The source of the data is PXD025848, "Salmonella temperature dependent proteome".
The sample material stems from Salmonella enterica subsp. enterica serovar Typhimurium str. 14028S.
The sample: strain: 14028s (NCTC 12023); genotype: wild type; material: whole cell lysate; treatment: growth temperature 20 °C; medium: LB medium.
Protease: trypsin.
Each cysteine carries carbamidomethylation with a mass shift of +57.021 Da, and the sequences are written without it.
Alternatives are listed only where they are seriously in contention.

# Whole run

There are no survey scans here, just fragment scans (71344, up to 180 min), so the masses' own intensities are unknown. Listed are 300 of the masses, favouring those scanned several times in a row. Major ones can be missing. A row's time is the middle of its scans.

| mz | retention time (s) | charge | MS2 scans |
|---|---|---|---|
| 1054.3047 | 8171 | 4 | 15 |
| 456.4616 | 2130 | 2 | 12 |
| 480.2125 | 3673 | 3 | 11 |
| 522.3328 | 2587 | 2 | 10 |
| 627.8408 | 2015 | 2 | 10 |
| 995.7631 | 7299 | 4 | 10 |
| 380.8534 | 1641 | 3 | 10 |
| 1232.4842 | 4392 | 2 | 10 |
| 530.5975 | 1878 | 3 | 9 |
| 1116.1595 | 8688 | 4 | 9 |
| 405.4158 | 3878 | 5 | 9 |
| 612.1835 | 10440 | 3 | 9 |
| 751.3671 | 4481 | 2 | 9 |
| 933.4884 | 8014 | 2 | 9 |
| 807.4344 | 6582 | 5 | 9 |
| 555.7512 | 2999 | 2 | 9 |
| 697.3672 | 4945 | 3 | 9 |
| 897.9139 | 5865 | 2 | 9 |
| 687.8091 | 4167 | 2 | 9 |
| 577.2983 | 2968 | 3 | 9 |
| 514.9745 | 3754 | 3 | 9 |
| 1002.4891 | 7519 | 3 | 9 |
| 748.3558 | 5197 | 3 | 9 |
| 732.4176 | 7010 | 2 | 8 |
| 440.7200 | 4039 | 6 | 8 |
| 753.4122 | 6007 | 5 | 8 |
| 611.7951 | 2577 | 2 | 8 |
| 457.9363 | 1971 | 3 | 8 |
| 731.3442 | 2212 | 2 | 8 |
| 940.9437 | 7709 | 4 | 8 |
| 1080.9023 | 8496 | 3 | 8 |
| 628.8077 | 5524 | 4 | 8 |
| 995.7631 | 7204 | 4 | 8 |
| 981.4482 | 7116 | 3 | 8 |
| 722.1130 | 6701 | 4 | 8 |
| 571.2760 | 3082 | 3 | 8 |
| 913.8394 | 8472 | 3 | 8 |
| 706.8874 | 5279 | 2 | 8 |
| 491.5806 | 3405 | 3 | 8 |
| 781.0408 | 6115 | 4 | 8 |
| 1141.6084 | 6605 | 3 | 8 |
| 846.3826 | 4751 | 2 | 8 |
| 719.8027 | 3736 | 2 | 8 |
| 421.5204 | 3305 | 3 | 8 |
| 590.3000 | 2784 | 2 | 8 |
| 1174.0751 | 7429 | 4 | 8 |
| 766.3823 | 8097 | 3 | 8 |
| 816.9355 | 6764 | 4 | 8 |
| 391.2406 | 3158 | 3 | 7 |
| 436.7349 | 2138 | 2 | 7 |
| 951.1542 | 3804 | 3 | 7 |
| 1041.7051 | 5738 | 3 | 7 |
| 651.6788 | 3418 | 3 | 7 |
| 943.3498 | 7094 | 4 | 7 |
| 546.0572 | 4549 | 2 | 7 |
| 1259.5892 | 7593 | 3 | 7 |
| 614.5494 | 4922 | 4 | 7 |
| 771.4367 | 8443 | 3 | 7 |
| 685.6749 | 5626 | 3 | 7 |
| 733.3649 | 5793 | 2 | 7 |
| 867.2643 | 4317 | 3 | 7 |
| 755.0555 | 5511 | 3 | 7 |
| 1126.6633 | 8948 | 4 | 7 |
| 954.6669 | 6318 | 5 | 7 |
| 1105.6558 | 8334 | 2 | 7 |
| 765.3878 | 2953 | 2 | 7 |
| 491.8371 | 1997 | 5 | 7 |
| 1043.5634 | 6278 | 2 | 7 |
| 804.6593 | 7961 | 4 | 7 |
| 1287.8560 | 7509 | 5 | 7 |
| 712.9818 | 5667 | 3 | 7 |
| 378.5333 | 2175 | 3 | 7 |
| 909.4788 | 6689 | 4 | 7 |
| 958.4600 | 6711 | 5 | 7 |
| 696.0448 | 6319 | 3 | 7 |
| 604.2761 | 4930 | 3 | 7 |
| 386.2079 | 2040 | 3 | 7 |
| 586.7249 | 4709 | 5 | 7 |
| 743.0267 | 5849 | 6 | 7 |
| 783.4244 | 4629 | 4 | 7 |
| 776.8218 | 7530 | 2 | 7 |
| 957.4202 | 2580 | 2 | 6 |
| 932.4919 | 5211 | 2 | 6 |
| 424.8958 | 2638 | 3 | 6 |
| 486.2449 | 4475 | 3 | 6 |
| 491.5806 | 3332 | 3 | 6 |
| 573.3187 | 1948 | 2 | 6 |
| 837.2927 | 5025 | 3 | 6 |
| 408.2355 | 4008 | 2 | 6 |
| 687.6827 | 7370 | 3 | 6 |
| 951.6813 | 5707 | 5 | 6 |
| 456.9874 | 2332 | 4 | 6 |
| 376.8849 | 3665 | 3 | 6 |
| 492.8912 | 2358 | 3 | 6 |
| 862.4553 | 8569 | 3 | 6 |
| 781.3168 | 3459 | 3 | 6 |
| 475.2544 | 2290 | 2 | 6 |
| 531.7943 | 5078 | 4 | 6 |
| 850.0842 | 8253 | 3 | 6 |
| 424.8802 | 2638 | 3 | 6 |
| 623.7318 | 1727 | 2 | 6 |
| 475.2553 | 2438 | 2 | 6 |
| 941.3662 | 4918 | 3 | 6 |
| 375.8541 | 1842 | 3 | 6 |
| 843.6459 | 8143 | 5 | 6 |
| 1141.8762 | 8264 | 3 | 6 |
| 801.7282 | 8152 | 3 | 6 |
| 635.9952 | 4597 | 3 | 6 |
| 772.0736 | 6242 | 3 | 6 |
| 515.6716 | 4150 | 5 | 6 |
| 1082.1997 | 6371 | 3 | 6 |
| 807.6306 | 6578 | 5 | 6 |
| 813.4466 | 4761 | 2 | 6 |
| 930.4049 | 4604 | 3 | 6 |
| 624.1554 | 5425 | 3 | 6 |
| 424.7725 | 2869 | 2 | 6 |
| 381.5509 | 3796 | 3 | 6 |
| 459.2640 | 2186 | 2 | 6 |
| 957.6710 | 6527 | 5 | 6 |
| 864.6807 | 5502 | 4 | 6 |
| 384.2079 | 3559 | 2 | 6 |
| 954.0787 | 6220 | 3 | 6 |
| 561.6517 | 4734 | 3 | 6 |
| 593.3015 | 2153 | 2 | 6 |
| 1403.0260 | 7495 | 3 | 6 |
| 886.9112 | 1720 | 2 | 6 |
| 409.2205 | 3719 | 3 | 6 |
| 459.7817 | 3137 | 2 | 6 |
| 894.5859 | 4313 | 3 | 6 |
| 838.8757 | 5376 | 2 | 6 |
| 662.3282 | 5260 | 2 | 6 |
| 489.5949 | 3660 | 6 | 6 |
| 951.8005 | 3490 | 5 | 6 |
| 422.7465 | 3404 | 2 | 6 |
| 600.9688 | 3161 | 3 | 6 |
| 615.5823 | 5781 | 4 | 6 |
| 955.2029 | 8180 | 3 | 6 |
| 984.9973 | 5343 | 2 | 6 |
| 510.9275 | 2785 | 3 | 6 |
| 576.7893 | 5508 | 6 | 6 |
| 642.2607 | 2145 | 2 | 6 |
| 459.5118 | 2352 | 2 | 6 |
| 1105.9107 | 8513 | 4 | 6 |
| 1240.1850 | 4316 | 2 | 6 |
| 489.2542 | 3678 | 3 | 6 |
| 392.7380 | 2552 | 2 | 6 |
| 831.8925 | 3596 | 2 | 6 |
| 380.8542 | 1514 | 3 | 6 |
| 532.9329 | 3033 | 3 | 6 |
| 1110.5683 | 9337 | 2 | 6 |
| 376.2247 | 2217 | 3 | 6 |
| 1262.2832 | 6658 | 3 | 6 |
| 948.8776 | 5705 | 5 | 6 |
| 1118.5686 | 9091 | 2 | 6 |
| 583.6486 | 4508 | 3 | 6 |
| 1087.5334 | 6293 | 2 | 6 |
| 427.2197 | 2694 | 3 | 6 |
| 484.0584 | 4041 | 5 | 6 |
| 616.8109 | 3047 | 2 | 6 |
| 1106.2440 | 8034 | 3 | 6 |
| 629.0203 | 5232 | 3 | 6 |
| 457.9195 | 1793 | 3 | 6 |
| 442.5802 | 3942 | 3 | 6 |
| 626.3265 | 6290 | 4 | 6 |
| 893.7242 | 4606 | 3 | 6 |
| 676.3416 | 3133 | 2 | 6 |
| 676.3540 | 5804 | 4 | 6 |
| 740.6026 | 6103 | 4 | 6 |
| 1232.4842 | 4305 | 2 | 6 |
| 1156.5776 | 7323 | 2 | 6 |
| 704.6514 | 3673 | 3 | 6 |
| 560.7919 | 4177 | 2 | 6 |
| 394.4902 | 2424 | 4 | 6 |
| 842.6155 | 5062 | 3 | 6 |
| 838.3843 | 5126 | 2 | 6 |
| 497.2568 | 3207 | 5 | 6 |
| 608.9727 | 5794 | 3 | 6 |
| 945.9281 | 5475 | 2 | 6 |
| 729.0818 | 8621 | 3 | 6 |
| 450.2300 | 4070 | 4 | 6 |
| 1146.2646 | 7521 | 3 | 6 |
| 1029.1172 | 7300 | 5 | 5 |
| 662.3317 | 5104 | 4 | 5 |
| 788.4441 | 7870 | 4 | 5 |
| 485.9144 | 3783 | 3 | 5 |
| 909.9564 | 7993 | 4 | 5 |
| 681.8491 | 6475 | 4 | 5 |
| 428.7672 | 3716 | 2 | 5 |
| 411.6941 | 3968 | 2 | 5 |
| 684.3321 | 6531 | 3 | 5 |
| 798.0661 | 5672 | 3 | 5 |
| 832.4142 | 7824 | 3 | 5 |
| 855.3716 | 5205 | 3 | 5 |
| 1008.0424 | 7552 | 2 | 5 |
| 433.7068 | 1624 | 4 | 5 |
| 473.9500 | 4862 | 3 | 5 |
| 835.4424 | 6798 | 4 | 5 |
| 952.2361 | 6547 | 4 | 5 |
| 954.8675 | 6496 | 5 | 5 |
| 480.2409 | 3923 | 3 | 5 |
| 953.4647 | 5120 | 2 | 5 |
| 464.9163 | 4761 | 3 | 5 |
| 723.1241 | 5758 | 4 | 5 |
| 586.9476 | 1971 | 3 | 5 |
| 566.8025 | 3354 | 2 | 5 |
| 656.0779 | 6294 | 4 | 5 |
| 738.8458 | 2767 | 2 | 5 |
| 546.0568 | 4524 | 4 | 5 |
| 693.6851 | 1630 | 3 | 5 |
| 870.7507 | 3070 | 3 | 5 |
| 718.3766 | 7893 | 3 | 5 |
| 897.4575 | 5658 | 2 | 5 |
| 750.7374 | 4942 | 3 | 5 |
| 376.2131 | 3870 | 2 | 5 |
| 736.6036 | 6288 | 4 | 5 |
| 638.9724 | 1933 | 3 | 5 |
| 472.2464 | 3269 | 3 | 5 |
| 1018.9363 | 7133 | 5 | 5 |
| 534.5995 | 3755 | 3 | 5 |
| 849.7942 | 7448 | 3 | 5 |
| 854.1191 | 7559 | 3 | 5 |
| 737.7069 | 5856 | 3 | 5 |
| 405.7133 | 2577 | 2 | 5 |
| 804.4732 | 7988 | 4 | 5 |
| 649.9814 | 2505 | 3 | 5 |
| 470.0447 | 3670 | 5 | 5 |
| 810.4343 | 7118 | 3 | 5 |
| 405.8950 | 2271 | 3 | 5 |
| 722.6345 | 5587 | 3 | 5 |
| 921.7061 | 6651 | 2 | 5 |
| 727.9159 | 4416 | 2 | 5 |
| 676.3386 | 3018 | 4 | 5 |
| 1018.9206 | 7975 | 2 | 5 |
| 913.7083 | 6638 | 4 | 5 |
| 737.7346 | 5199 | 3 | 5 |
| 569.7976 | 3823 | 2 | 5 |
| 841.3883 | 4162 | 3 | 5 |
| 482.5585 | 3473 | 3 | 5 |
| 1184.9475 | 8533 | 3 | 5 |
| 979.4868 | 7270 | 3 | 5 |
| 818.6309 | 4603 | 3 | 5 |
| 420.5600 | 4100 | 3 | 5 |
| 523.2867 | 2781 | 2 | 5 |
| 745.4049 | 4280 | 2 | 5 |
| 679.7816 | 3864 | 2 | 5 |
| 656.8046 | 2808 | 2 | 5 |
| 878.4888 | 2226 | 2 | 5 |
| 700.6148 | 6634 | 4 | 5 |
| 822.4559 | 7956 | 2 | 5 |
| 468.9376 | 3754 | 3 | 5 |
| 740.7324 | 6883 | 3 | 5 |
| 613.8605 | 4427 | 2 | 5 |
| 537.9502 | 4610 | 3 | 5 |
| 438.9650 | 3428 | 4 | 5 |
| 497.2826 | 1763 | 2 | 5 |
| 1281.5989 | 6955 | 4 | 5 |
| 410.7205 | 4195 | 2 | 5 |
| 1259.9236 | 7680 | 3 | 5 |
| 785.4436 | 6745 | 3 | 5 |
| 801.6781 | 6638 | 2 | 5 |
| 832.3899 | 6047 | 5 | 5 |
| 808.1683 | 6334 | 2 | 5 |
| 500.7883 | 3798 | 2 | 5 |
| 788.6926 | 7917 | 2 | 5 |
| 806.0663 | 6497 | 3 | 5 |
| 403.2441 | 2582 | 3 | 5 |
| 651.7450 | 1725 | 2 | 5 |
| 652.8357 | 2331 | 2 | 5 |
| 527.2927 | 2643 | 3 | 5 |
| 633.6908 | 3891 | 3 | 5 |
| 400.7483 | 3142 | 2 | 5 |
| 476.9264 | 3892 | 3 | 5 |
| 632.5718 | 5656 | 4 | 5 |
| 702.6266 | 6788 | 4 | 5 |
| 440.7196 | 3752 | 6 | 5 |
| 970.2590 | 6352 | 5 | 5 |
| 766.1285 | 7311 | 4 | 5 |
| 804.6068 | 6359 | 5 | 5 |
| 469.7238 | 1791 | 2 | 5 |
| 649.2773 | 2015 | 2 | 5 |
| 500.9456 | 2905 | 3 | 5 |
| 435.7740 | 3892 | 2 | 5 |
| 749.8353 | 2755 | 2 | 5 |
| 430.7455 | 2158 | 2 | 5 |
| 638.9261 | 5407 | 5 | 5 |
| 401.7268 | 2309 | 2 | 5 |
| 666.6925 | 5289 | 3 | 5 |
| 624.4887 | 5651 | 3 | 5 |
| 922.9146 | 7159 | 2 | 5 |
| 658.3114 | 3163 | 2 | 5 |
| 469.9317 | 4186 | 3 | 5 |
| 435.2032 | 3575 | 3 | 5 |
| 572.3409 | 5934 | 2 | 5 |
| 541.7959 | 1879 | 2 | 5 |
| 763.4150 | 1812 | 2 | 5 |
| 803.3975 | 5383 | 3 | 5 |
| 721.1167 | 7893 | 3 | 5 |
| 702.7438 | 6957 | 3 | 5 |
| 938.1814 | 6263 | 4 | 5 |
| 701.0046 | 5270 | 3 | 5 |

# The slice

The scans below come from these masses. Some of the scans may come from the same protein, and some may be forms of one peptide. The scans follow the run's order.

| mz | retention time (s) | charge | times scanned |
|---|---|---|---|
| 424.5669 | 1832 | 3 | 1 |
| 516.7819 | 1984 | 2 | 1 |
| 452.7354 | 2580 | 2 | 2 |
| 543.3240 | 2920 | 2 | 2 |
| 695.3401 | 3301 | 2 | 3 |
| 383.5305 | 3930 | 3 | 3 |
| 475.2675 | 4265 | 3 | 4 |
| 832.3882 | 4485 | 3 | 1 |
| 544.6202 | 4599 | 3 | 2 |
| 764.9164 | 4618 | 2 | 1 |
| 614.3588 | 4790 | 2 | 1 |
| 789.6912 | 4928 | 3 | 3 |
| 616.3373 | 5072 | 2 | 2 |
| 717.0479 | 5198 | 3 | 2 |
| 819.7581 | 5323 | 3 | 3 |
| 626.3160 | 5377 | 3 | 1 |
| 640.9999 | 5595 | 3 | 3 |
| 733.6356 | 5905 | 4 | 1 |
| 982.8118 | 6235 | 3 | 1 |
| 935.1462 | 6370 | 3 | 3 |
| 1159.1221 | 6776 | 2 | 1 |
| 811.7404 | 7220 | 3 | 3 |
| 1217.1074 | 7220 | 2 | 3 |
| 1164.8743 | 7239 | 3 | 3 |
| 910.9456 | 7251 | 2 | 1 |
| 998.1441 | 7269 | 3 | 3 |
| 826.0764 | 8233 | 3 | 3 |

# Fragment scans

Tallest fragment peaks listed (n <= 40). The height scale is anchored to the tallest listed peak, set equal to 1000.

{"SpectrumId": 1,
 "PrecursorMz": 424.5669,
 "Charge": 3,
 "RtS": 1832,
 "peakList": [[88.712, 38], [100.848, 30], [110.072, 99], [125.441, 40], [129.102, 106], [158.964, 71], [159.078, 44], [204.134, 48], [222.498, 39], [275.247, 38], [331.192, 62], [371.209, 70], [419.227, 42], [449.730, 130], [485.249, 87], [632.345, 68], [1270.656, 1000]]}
Peak annotations: 204.134 y2, 632.345 b5, 449.730 b7^2+, 485.249 b8^2+, 129.102 y1-H2O, 110.072 imm(H)
Proposed peptide: YRVVNHEAVGK
Confidence: highly likely, 90%

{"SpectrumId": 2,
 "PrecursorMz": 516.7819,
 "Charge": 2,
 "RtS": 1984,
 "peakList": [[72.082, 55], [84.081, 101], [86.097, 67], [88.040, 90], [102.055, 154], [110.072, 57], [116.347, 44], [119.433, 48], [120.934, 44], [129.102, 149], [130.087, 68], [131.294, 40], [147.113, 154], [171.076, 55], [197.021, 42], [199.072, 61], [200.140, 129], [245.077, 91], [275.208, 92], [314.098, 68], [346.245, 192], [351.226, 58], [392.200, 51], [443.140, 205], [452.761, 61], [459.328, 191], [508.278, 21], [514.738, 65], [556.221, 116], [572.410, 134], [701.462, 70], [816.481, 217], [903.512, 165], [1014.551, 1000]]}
Peak annotations: 147.113 y1, 275.208 y2, 346.245 y3, 459.328 y4, 572.410 y5, 701.462 y6, 351.226 y6^2+, 816.481 y7, 903.512 y8, 129.102 y1-H2O, 130.087 y1-NH3, 199.072 b2-H2O, 314.098 b3-H2O, 443.140 b4-H2O, 556.221 b5-H2O, 102.055 a1, 200.140 int(AK), 245.077 int(DE), 84.081 imm(K-NH3), 86.097 imm(L/I), 88.040 imm(D)
Proposed peptide: ESDELIAKK
Confidence: almost certain, 99%

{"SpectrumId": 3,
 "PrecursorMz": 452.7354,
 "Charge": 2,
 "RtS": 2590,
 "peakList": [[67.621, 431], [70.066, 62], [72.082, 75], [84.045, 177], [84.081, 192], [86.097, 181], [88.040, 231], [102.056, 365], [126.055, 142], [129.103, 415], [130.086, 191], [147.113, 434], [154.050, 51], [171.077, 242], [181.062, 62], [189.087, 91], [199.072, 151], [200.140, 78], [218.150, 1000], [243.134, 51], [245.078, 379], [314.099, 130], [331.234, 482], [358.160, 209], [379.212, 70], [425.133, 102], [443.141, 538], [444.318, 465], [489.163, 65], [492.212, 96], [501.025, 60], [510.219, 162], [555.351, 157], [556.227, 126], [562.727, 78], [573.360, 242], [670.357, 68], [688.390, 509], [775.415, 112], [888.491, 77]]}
Compared with scan 2, this peptide measures about 128.09 Da lighter. Recurring here: scan 2's y1. Shifted by that mass: that scan's y3 to 218.150 (y2 here), y4 to 331.234 (y3 here), y5 to 444.318 (y4 here), y6 to 573.360 (y5 here), y7 to 688.390 (y6 here).
Peak annotations: 147.113 y1, 218.150 y2, 331.234 y3, 444.318 y4, 573.360 y5, 688.390 y6, 775.415 y7, 129.103 y1-H2O, 130.086 y1-NH3, 200.140 y2-H2O, 555.351 y5-H2O, 379.212 y7-H2O^2+, 199.072 b2-H2O, 314.099 b3-H2O, 443.141 b4-H2O, 556.227 b5-H2O, 102.056 a1, 189.087 a2, 243.134 int(EL), 245.078 int(DE), 358.160 int(DEL), 84.045 imm(E-H2O), 84.081 imm(K-NH3), 86.097 imm(L/I), 88.040 imm(D)
Proposed peptide: ESDELIAK
Confidence: almost certain, 99%

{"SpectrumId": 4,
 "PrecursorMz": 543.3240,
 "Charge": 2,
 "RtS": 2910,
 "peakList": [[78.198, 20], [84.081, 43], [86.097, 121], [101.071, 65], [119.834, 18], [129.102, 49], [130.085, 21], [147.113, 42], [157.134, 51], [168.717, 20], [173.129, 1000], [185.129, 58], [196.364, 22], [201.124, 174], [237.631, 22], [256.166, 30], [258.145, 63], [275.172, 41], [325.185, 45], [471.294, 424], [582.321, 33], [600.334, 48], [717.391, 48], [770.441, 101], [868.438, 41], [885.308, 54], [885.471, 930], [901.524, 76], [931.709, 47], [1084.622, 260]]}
Peak annotations: 147.113 y1, 717.391 y6, 901.524 y8, 185.129 b2, 256.166 b3, 129.102 y1-H2O, 130.085 y1-NH3, 157.134 a2, 84.081 imm(K-NH3), 86.097 imm(L/I)
Proposed peptide: IAALMDKPVK
Confidence: more likely than not, 70%

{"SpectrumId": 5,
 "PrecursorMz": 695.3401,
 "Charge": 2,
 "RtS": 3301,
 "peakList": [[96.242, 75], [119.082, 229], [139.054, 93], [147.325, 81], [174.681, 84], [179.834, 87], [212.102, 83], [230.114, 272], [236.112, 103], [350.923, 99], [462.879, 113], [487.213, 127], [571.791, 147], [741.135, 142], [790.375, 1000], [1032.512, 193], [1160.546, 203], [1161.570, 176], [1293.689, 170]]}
Peak annotations: 790.375 y7, 1032.512 y9, 1160.546 y10, 230.114 b2, 487.213 b4, 212.102 b2-H2O
Proposed peptide: TQQEIPNAETMK
Confidence: highly likely, 90%

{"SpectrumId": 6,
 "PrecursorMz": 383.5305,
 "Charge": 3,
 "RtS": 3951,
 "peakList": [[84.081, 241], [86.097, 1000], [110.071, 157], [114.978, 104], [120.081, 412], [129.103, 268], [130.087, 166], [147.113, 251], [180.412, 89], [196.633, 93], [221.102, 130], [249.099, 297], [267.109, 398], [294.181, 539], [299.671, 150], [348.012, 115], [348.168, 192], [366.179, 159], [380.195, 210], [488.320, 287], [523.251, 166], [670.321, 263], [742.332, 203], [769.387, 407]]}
Peak annotations: 147.113 y1, 294.181 y2, 523.251 y4, 670.321 y5, 769.387 y6, 380.195 b3, 129.103 y1-H2O, 130.087 y1-NH3, 249.099 int(EH-H2O), 267.109 int(EH), 348.168 int(EHV-H2O), 366.179 int(EHV), 84.081 imm(K-NH3), 86.097 imm(L/I), 110.071 imm(H), 120.081 imm(F)
Proposed peptide: IEHVFNDFK
Confidence: almost certain, 99%

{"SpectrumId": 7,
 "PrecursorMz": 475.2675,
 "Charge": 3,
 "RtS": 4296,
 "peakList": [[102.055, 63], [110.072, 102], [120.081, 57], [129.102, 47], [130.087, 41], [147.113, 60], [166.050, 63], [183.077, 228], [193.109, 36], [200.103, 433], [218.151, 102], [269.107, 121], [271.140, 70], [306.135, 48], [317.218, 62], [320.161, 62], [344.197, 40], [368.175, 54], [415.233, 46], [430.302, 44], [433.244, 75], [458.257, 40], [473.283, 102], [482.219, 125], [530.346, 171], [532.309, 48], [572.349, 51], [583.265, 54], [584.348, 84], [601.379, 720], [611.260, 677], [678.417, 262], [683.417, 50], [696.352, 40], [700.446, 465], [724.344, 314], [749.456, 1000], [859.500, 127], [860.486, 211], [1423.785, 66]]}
Peak annotations: 147.113 y1, 530.346 y4, 601.379 y5, 700.446 y6, 269.107 b2, 368.175 b3, 482.219 b4, 611.260 b5, 306.135 b5^2+, 724.344 b6, 129.102 y1-H2O, 130.087 y1-NH3, 584.348 y5-NH3, 683.417 y6-NH3, 583.265 a5, 696.352 a6, 1423.785 prec, 102.055 imm(E), 110.072 imm(H)
Proposed peptide: HMVNELVANLRK
Confidence: almost certain, 99%
Another precursor seems to contribute: AQAFTLVAK, 2+, precursor 474.78. Ions: 200.103 b2, 218.151 y2, 271.140 b3, 317.218 y3, 430.302 y4, 678.417 y6, 749.456 y7

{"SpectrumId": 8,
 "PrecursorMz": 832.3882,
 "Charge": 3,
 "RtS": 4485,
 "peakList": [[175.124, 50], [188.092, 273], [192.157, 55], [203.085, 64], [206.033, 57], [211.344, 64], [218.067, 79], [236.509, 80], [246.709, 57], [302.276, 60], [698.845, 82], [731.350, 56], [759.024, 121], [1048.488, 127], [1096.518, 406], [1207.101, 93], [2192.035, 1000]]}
Peak annotations: 2192.035 y19, 1096.518 y19^2+, 203.085 b2, 731.350 y12-NH3^2+
Proposed peptide: AMTPGCTVQACGLRDNMDELKK
Confidence: about even, 60%

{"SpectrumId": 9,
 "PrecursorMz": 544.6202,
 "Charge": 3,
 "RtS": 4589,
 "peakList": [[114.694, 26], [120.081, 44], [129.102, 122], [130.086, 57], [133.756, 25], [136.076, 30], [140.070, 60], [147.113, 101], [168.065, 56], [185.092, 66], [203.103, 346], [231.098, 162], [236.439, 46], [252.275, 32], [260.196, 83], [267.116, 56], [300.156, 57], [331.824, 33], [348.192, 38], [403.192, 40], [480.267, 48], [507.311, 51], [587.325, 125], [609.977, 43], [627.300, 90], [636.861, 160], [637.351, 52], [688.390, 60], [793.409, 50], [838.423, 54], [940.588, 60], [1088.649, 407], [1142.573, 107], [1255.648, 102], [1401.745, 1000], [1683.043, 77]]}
Peak annotations: 147.113 y1, 260.196 y2, 507.311 y9^2+, 587.325 y10^2+, 636.861 y11^2+, 1401.745 y12, 231.098 b2, 129.102 y1-H2O, 130.086 y1-NH3, 203.103 a2, 300.156 int(IDA)
Proposed peptide: TEEVCARQIDAVLK
Confidence: highly likely, 90%

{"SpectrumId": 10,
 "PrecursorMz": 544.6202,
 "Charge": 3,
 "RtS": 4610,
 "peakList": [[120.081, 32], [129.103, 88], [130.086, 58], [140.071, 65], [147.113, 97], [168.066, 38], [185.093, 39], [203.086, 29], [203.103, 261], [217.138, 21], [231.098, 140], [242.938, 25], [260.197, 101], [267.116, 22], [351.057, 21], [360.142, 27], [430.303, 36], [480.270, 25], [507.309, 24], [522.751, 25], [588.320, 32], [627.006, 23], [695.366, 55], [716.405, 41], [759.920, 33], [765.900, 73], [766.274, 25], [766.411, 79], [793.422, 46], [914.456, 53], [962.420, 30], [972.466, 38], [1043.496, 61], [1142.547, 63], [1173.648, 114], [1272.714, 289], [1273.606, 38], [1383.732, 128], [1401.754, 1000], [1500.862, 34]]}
Same precursor as scan 9 and at about the same time. Shared peaks include scan 9's b2, y1, y2, y9^2+ and y12.
Peak annotations: 147.113 y1, 260.197 y2, 430.303 y4, 507.309 y9^2+, 1173.648 y10, 1272.714 y11, 1401.754 y12, 765.900 y13^2+, 231.098 b2, 360.142 b3, 129.103 y1-H2O, 130.086 y1-NH3, 1383.732 y12-H2O, 203.103 a2
Proposed peptide: TEEVCARQIDAVLK
Confidence: almost certain, 99%

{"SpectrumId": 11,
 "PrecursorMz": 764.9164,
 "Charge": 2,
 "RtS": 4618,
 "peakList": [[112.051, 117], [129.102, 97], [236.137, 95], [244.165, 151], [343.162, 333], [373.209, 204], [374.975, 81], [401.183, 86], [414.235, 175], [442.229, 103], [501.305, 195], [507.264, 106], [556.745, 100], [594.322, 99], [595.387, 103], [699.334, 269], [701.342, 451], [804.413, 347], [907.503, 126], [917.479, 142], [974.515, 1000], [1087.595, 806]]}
Peak annotations: 373.209 y3, 501.305 y4, 804.413 y7, 974.515 y9, 1087.595 y10, 343.162 b4, 442.229 b5, 129.102 y1-H2O, 594.322 b7-H2O, 414.235 a5
Proposed peptide: AGVDVLGISTDKPEK
Confidence: almost certain, 99%

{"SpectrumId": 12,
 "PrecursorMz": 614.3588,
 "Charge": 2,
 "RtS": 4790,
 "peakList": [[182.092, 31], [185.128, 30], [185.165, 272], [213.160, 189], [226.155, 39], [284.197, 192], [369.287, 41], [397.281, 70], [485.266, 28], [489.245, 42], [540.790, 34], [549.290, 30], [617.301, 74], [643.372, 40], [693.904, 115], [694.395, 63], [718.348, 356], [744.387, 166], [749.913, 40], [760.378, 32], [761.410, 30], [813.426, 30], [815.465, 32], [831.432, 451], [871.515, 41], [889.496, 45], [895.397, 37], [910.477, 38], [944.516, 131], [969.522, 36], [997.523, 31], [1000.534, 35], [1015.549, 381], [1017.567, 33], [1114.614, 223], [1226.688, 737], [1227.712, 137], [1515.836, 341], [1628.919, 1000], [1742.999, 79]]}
Peak annotations: 489.245 y4, 617.301 y5, 718.348 y6, 831.432 y7, 944.516 y8, 1015.549 y9, 1114.614 y10, 213.160 b2, 284.197 b3, 397.281 b4, 813.426 y7-H2O, 185.165 a2, 369.287 a4, 1227.712 prec, 185.128 int(AL)
Proposed peptide: LVALLTQENAR
Confidence: almost certain, 99%

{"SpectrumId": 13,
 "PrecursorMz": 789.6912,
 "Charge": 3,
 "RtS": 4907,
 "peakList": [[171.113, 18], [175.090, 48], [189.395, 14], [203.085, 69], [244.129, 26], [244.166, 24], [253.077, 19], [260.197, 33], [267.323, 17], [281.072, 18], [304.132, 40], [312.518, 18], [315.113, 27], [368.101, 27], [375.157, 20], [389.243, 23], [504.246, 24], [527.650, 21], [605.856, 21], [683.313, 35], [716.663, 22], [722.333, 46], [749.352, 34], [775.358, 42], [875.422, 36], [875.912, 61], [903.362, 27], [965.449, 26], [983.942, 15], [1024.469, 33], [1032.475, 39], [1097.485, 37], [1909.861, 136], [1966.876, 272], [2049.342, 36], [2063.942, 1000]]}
Peak annotations: 260.197 y2, 389.243 y3, 749.352 y6, 775.358 y13^2+, 875.422 y15^2+, 1909.861 y16, 1966.876 y17, 983.942 y17^2+, 2063.942 y18, 1032.475 y18^2+, 722.333 y19^3+, 203.085 b2, 304.132 b3, 175.090 a2, 171.113 int(GL), 315.113 int(PGC)
Proposed peptide: AMTPGCTVQACGLRDNMDELK
Confidence: highly likely, 90%

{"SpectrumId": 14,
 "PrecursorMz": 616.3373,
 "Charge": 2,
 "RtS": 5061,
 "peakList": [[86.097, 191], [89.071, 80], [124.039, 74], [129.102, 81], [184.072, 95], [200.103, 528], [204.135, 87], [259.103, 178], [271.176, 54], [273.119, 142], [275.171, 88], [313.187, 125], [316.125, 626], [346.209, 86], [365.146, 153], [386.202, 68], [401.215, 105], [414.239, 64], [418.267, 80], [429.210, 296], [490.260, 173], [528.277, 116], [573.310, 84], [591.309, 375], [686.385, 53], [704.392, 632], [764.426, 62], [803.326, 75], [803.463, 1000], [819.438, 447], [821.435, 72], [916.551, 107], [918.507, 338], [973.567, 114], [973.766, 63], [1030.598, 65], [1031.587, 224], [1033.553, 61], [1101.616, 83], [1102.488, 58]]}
Peak annotations: 275.171 y2, 591.309 y5, 704.392 y6, 803.463 y7, 429.210 b4, 528.277 b5, 129.102 y1-H2O, 686.385 y6-H2O, 401.215 a4, 86.097 imm(L/I)
Proposed peptide: QQATVINTTQK
Confidence: highly likely, 85%

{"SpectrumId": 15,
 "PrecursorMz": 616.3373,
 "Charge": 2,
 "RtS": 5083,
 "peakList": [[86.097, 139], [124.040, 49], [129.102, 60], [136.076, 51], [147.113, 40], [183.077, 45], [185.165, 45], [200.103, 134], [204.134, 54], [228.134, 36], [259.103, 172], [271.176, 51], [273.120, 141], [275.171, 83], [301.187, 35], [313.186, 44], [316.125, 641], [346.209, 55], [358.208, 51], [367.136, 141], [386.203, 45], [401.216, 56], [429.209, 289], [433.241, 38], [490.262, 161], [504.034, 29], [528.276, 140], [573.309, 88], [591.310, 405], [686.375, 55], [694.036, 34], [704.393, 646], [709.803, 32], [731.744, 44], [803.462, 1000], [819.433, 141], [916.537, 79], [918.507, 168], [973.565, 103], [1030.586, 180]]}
The same precursor as scan 14 and at about the same time. Shared peaks include scan 14's b4, b5, y2, y5, y6 and y7.
Peak annotations: 147.113 y1, 275.171 y2, 591.310 y5, 704.393 y6, 803.462 y7, 429.209 b4, 528.276 b5, 129.102 y1-H2O, 358.208 y3-H2O, 401.216 a4, 200.103 int(QA), 228.134 int(IN), 86.097 imm(L/I)
Proposed peptide: QQATVINTTQK
Confidence: about even, 60%
Not ruled out: QAQTVINTTQK (less likely, 35%)

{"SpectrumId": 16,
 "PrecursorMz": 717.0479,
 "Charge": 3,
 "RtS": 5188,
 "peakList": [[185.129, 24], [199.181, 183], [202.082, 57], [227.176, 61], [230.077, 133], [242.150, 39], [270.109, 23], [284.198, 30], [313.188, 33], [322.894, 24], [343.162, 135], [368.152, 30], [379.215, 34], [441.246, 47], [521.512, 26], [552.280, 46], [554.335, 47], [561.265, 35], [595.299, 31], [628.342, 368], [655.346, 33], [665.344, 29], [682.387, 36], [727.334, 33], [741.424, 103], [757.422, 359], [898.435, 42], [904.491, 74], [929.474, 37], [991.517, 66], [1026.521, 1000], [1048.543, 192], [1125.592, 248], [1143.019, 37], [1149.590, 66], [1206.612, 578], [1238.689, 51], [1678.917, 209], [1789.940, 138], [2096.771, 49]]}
Peak annotations: 757.422 y6, 379.215 y6^2+, 929.474 y8, 1026.521 y9, 1125.592 y10, 1238.689 y11, 1678.917 y16, 230.077 b2, 343.162 b3, 727.334 b7, 1789.940 y17-NH3, 202.082 a2, 185.129 int(LA), 242.150 int(LQ), 270.109 int(PGD), 313.188 int(AQL)
Proposed peptide: NDLQGAQLAIVPGDPERVEK
Confidence: highly likely, 90%
Another precursor seems to contribute: IIGTGSYLPEQVR, 2+, precursor 716.90. Ions: 227.176 b2, 284.198 b3, 628.342 y5, 741.424 y6, 904.491 y7, 991.517 y8, 1048.543 y9, 1149.590 y10, 1206.612 y11

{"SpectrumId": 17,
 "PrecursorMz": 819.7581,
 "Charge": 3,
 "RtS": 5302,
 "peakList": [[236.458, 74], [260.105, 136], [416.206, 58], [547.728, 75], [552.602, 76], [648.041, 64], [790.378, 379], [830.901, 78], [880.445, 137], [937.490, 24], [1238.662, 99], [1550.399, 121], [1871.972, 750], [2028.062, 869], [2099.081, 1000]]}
Peak annotations: 790.378 y7, 1871.972 y16, 2028.062 y18, 2099.081 y19, 260.105 b3
Proposed peptide: AGMVAGVIVNRTQQEIPNAETMK
Confidence: about even, 60%

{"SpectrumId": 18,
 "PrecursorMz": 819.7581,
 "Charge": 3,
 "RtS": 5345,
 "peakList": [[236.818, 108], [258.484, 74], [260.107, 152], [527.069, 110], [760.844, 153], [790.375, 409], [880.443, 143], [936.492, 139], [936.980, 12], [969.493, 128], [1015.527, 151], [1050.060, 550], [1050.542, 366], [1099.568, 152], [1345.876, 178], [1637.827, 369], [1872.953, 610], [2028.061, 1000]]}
Peak annotations: 790.375 y7, 936.492 y16^2+, 2028.061 y18, 1050.060 y19^2+, 1099.568 y20^2+, 260.107 b3
Proposed peptide: AGMVAGVIVNRTQQEIPNAETMK
Confidence: about even, 60%

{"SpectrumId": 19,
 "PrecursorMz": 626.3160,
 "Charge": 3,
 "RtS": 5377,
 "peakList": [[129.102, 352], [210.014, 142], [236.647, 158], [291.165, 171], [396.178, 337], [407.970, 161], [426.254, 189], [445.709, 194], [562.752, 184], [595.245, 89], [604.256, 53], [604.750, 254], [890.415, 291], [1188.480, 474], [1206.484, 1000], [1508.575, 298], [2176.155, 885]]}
Peak annotations: 396.178 b7^2+, 890.415 b8, 445.709 b8^2+
Proposed peptide: TSNHHDVVLNWLKENA
Confidence: about even, 60%

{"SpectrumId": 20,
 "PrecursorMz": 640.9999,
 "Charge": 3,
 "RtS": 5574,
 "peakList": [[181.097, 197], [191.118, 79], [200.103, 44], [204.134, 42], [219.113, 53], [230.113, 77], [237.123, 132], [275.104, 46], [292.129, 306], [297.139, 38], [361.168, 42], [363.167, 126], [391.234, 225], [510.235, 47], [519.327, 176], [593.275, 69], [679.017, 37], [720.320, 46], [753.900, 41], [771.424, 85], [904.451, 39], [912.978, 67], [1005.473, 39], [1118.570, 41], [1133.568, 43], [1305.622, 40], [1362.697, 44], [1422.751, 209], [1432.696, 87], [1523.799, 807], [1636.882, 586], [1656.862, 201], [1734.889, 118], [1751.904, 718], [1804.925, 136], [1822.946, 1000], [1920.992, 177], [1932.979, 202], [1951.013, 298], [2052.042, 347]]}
Peak annotations: 204.134 y2, 771.424 y14^2+, 1656.862 y15, 237.123 a2, 1920.992 prec
Proposed peptide: TYDGIHRISFLIDADGK
Confidence: about even, 55%
Another precursor seems to contribute: YQAFTQADLTNLRNAGYDKPFK, 4+, precursor 641.08. Ions: 292.129 b2, 363.167 b3, 391.234 y3, 510.235 b4, 519.327 y4, 1422.751 y12, 1523.799 y13, 1636.882 y14, 1751.904 y15, 1822.946 y16, 1951.013 y17, 2052.042 y18

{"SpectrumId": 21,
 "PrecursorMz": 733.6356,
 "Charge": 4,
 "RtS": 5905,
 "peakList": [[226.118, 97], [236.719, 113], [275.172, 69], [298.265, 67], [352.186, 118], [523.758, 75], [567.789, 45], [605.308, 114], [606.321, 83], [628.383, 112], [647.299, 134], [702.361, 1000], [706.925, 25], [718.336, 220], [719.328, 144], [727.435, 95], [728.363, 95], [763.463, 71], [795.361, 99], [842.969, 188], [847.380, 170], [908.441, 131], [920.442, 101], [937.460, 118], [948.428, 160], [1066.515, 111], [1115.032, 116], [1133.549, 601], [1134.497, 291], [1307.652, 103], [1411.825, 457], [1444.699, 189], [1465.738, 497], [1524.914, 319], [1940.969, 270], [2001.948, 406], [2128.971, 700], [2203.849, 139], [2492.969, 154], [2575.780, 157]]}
Peak annotations: 275.172 y3, 647.299 y6, 718.336 y7, 847.380 y8, 948.428 y9, 1134.497 y11, 1411.825 b13, 1524.914 b14, 842.969 b15^2+
Proposed peptide: KFAVLKEQGLTPVLCIGETEAENEAGK
Confidence: highly likely, 90%

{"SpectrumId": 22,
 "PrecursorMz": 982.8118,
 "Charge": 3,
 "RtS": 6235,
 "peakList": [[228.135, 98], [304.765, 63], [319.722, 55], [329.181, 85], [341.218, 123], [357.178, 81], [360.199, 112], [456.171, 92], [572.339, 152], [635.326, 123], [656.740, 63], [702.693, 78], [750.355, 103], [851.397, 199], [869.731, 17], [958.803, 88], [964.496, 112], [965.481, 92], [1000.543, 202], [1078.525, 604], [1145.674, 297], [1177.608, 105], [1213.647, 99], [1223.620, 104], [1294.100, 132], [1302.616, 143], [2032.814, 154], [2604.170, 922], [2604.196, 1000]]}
Peak annotations: 360.199 y3, 635.326 y5, 750.355 y6, 851.397 y7, 964.496 y8, 1078.525 y9, 1177.608 y10, 357.178 b4, 1000.543 b10, 1294.100 b24^2+, 329.181 a4, 456.171 int(PDQD)
Proposed peptide: AGDIAPKFSLPDQDGEQVNLTDFQGQR
Confidence: highly likely, 90%

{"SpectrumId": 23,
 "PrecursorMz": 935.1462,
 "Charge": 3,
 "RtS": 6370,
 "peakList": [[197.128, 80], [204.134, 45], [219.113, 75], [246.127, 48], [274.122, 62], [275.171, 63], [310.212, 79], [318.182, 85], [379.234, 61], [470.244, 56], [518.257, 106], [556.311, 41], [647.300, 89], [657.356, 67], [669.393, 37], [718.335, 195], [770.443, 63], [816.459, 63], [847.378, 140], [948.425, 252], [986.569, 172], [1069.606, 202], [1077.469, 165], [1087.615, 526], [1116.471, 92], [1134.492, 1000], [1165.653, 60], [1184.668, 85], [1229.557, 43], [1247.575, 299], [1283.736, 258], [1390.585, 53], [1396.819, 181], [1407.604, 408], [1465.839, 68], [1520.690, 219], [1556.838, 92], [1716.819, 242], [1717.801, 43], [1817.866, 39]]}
Against scan 21, the neutral mass is about 128.10 Da lighter. Recurring here: that scan's y3, y6, y7, y8, y9 and y11. Shifted by that mass: that scan's b13 to 1283.736 (b12 here), b14 to 1396.819 (b13 here).
Peak annotations: 204.134 y2, 275.171 y3, 518.257 y5, 647.300 y6, 718.335 y7, 847.378 y8, 948.425 y9, 1077.469 y10, 1134.492 y11, 1247.575 y12, 1407.604 y13, 1520.690 y14, 1716.819 y16, 1817.866 y17, 219.113 b2, 318.182 b3, 816.459 b7, 986.569 b9, 1087.615 b10, 1184.668 b11, 1283.736 b12, 1396.819 b13, 1556.838 b14, 1116.471 y11-H2O, 1229.557 y12-H2O, 1390.585 y13-NH3, 1069.606 b10-H2O, 197.128 int(PV), 246.127 int(LC-CO), 274.122 int(LC), 310.212 int(PVL), 470.244 int(PVLC)
Proposed peptide: FAVLKEQGLTPVLCIGETEAENEAGK
Confidence: almost certain, 99%

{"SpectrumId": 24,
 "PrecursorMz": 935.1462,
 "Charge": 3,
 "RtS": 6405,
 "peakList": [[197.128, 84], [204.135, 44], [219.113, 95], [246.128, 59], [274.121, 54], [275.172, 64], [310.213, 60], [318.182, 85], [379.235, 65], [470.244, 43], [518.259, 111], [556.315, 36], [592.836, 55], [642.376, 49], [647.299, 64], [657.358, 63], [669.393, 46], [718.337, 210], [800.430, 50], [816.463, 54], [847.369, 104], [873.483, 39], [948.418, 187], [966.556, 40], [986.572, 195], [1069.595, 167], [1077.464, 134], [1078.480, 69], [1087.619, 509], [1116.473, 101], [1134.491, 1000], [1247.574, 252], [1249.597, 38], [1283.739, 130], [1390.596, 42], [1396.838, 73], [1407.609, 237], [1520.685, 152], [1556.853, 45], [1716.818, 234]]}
The same precursor as scan 23. Recurring here: that scan's y8, y9, y10, y11, y12, y13, y14 and y16.
Peak annotations: 204.135 y2, 275.172 y3, 518.259 y5, 647.299 y6, 718.337 y7, 847.369 y8, 948.418 y9, 1077.464 y10, 1134.491 y11, 1247.574 y12, 1407.609 y13, 1520.685 y14, 1716.818 y16, 219.113 b2, 318.182 b3, 816.463 b7, 873.483 b8, 986.572 b9, 1087.619 b10, 592.836 b11^2+, 1283.739 b12, 642.376 b12^2+, 1396.838 b13, 1556.853 b14, 1116.473 y11-H2O, 1390.596 y13-NH3, 1069.595 b10-H2O, 197.128 int(PV), 246.128 int(LC-CO), 274.121 int(LC), 310.213 int(PVL), 470.244 int(PVLC)
Proposed peptide: FAVLKEQGLTPVLCIGETEAENEAGK
Confidence: almost certain, 99%

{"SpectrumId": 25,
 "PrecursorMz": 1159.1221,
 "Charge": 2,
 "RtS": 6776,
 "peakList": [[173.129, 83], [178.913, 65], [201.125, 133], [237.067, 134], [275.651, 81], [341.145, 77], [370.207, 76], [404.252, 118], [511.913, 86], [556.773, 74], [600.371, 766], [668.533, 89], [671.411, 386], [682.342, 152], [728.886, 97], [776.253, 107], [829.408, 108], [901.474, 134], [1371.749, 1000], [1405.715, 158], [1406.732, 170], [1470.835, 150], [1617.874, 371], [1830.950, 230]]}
Peak annotations: 404.252 y4, 600.371 y6, 671.411 y7, 1371.749 y14, 1470.835 y15, 1617.874 y16, 201.125 b2, 682.342 b7-H2O, 829.408 b8-H2O, 173.129 a2
Proposed peptide: TVIGDDVFVGSDTQLVAPVTVGK
Confidence: highly likely, 90%

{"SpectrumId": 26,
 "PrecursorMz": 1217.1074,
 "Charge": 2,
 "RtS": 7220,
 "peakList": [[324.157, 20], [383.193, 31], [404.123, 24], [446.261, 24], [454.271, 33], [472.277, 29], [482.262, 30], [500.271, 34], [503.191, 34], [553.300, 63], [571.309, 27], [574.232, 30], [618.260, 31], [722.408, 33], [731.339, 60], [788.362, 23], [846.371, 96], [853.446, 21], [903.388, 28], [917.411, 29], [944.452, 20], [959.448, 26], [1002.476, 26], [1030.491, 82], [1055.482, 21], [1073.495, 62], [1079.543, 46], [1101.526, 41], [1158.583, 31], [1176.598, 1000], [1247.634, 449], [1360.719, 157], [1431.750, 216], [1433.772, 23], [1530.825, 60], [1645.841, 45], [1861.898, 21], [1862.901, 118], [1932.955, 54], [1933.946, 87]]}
Peak annotations: 446.261 y4, 722.408 y6, 853.446 y7, 1079.543 y9, 1176.598 y10, 1247.634 y11, 1360.719 y12, 1431.750 y13, 1530.825 y14, 1645.841 y15, 1862.901 y17, 1933.946 y18, 500.271 b5, 571.309 b6, 788.362 b8, 903.388 b9, 1073.495 b11, 1158.583 y10-H2O, 383.193 b4-H2O, 482.262 b5-H2O, 553.300 b6-H2O, 1055.482 b11-H2O, 472.277 a5, 324.157 int(PPE), 404.123 int(AGCD), 618.260 int(PPEMY), 731.339 int(PPEMYI)
Proposed peptide: ELTGVAGCDVAIAPPEMYIDLAK
Confidence: almost certain, 99%

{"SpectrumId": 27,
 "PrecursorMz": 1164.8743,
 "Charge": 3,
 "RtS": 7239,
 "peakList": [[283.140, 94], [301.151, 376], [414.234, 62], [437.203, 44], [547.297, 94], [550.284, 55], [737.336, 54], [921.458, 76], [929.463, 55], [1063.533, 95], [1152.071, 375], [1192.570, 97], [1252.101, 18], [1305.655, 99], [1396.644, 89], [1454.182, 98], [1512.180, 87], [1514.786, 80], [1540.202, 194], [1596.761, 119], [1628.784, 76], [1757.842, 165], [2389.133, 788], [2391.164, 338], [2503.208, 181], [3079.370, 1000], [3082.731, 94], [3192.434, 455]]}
Peak annotations: 547.297 y5, 921.458 y8, 1063.533 y10, 1192.570 y11, 1305.655 y12, 1628.784 y15, 1757.842 y16, 1152.071 y21^2+, 2503.208 y23, 1252.101 y23^2+, 1396.644 y25^2+, 1454.182 y26^2+, 3079.370 y28, 1540.202 y28^2+, 3192.434 y29, 1596.761 y29^2+, 301.151 b3, 414.234 b4, 283.140 b3-H2O
Proposed peptide: NSVIGDDCEISPYSVVEDAHLEAACTIGPFAR
Confidence: highly likely, 90%

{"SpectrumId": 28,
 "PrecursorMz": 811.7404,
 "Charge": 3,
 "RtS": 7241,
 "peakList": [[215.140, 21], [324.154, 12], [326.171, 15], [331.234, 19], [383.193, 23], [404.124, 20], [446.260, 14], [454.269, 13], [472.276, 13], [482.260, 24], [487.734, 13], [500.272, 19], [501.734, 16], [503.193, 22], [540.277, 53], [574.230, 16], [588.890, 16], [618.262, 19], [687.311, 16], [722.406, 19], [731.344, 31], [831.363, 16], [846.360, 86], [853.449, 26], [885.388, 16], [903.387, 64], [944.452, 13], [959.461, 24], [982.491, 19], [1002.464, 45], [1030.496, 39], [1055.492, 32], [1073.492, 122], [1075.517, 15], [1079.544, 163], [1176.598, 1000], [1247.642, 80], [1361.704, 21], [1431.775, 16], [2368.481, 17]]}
The same neutral mass as scan 26, at another charge and at about the same time. Shared peaks include that scan's b9, b11, y4, y6, y7, y9, y10 and y11.
Peak annotations: 331.234 y3, 446.260 y4, 722.406 y6, 853.449 y7, 982.491 y8, 1079.544 y9, 540.277 y9^2+, 1176.598 y10, 1247.642 y11, 500.272 b5, 903.387 b9, 1002.464 b10, 1073.492 b11, 326.171 b3-H2O, 383.193 b4-H2O, 482.260 b5-H2O, 1055.492 b11-H2O, 215.140 a2, 472.276 a5, 324.154 int(PPE), 404.124 int(AGCD), 618.262 int(PPEMY), 731.344 int(PPEMYI)
Proposed peptide: ELTGVAGCDVAIAPPEMYIDLAK
Confidence: almost certain, 99%

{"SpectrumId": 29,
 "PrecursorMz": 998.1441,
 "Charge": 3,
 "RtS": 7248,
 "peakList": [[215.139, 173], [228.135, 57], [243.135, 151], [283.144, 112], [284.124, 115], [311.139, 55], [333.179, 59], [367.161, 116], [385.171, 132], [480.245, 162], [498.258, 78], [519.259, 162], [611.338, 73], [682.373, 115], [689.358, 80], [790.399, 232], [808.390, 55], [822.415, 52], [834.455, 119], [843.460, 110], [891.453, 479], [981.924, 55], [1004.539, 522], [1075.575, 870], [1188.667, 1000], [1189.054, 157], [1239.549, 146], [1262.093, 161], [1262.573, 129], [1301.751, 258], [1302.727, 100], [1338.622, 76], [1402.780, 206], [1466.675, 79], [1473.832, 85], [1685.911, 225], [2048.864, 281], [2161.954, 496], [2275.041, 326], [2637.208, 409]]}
Peak annotations: 333.179 y3, 519.259 y4, 822.415 y7, 1239.549 y10, 1338.622 y11, 1466.675 y12, 2048.864 y17, 2161.954 y18, 2275.041 y19, 1262.093 y21^2+, 2637.208 y22, 243.135 b2, 215.139 a2
Proposed peptide: ELLNFTLLSDENHQVCEQFGVWGEK
Confidence: almost certain, 99%
Another precursor seems to contribute: YFPDATILALTTNEVTAR, 2+, precursor 998.52. Ions: 311.139 b2, 689.358 y6, 808.390 b7, 891.453 y8, 1004.539 y9, 1075.575 y10, 1188.667 y11, 1301.751 y12, 1473.832 y14, 1685.911 y16

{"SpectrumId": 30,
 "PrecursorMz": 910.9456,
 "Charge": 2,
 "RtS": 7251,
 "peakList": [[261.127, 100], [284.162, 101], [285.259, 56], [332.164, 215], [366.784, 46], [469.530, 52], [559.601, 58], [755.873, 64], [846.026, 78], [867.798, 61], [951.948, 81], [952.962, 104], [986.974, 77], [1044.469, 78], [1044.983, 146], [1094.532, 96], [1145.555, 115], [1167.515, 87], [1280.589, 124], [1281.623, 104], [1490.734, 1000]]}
Peak annotations: nothing assigned
Proposed peptide: unknown

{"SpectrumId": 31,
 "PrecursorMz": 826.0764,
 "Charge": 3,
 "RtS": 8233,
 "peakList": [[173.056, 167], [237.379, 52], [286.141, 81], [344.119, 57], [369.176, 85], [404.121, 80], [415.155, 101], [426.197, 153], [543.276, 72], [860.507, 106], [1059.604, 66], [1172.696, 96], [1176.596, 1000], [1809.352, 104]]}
Peak annotations: 1176.596 y10, 173.056 b1, 286.141 b2, 543.276 b5, 369.176 b3-H2O, 426.197 b4-H2O, 404.121 int(AGCD)
Proposed peptide: (+43.01)-ELTGVAGCDVAIAPPEMYIDLAK
Confidence: about even, 40%

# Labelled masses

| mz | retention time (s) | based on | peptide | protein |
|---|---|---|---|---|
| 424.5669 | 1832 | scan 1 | YRVVNHEAVGK | yeaK |
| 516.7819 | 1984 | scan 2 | ESDELIAKK | tpiA |
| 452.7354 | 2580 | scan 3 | ESDELIAK | tpiA |
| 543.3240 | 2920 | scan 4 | IAALMDKPVK (uncertain) | udp, if the peptide is right |
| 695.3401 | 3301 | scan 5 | TQQEIPNAETMK | udp |
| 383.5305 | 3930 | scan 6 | IEHVFNDFK | bcp |
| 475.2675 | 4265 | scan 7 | HMVNELVANLRK | tpiA |
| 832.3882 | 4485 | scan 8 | AMTPGCTVQACGLRDNMDELKK (uncertain) | bcp, if the peptide is right |
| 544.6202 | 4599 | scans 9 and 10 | TEEVCARQIDAVLK | tpiA |
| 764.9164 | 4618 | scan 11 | AGVDVLGISTDKPEK | bcp |
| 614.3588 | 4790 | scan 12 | LVALLTQENAR | yeaK |
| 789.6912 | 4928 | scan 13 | AMTPGCTVQACGLRDNMDELK | bcp |
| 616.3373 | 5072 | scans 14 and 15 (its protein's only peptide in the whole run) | QQATVINTTQK | DUF3251 domain-containing protein (A0A3U2RQR0) (rests on one peptide) |
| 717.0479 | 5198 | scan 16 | NDLQGAQLAIVPGDPERVEK | udp |
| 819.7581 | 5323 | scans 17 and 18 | AGMVAGVIVNRTQQEIPNAETMK (uncertain) | udp, if the peptide is right |
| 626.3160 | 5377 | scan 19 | TSNHHDVVLNWLKENA (uncertain) | bcp, if the peptide is right |
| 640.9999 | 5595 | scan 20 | TYDGIHRISFLIDADGK (uncertain) | bcp, if the peptide is right |
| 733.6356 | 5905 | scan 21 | KFAVLKEQGLTPVLCIGETEAENEAGK | tpiA |
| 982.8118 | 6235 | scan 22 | AGDIAPKFSLPDQDGEQVNLTDFQGQR | bcp |
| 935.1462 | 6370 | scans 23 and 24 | FAVLKEQGLTPVLCIGETEAENEAGK | tpiA |
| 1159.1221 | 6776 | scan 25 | TVIGDDVFVGSDTQLVAPVTVGK | glmU |
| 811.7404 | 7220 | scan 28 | ELTGVAGCDVAIAPPEMYIDLAK | tpiA |
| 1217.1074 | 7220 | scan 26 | ELTGVAGCDVAIAPPEMYIDLAK | tpiA |
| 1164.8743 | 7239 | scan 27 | NSVIGDDCEISPYSVVEDAHLEAACTIGPFAR | glmU |
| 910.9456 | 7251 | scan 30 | not assigned | - |
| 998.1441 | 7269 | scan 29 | ELLNFTLLSDENHQVCEQFGVWGEK | bcp |
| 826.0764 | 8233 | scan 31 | (+43.01)-ELTGVAGCDVAIAPPEMYIDLAK (only a guess) | tpiA, if the peptide is right |

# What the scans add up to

- Scans 1 and 12: 2 peptides of Cytoplasmic protein (yeaK, A0A0F6B0K4). These scans cover residues 14-35 of its 172 residues.
- Scans 2, 3, 7, 9, 10, 21, 23, 24, 26 and 28: 7 peptides of Triosephosphate isomerase (tpiA, Q8ZKP7). These scans cover residues 17-51 and 104-152 of its 255 residues. Scan 31 may belong here too.
- Scans 5 and 16: 2 peptides of Uridine phosphorylase (udp, P0A1F6). These scans cover residues 14-33 and 224-235 of its 253 residues. Scans 4, 17 and 18 may belong here too.
- Scans 6, 11, 13, 22 and 29: 5 peptides of thioredoxin-dependent peroxiredoxin (bcp, A0A0F6B4P5). These scans cover residues 6-32, 41-61, 63-77, 85-109 and 132-140 of its 156 residues. Scans 8, 19 and 20 may belong here too.
- Scans 25 and 27: 2 peptides of Bifunctional protein GlmU (glmU, Q8ZKX0). These scans cover residues 300-331 and 395-417 of its 456 residues.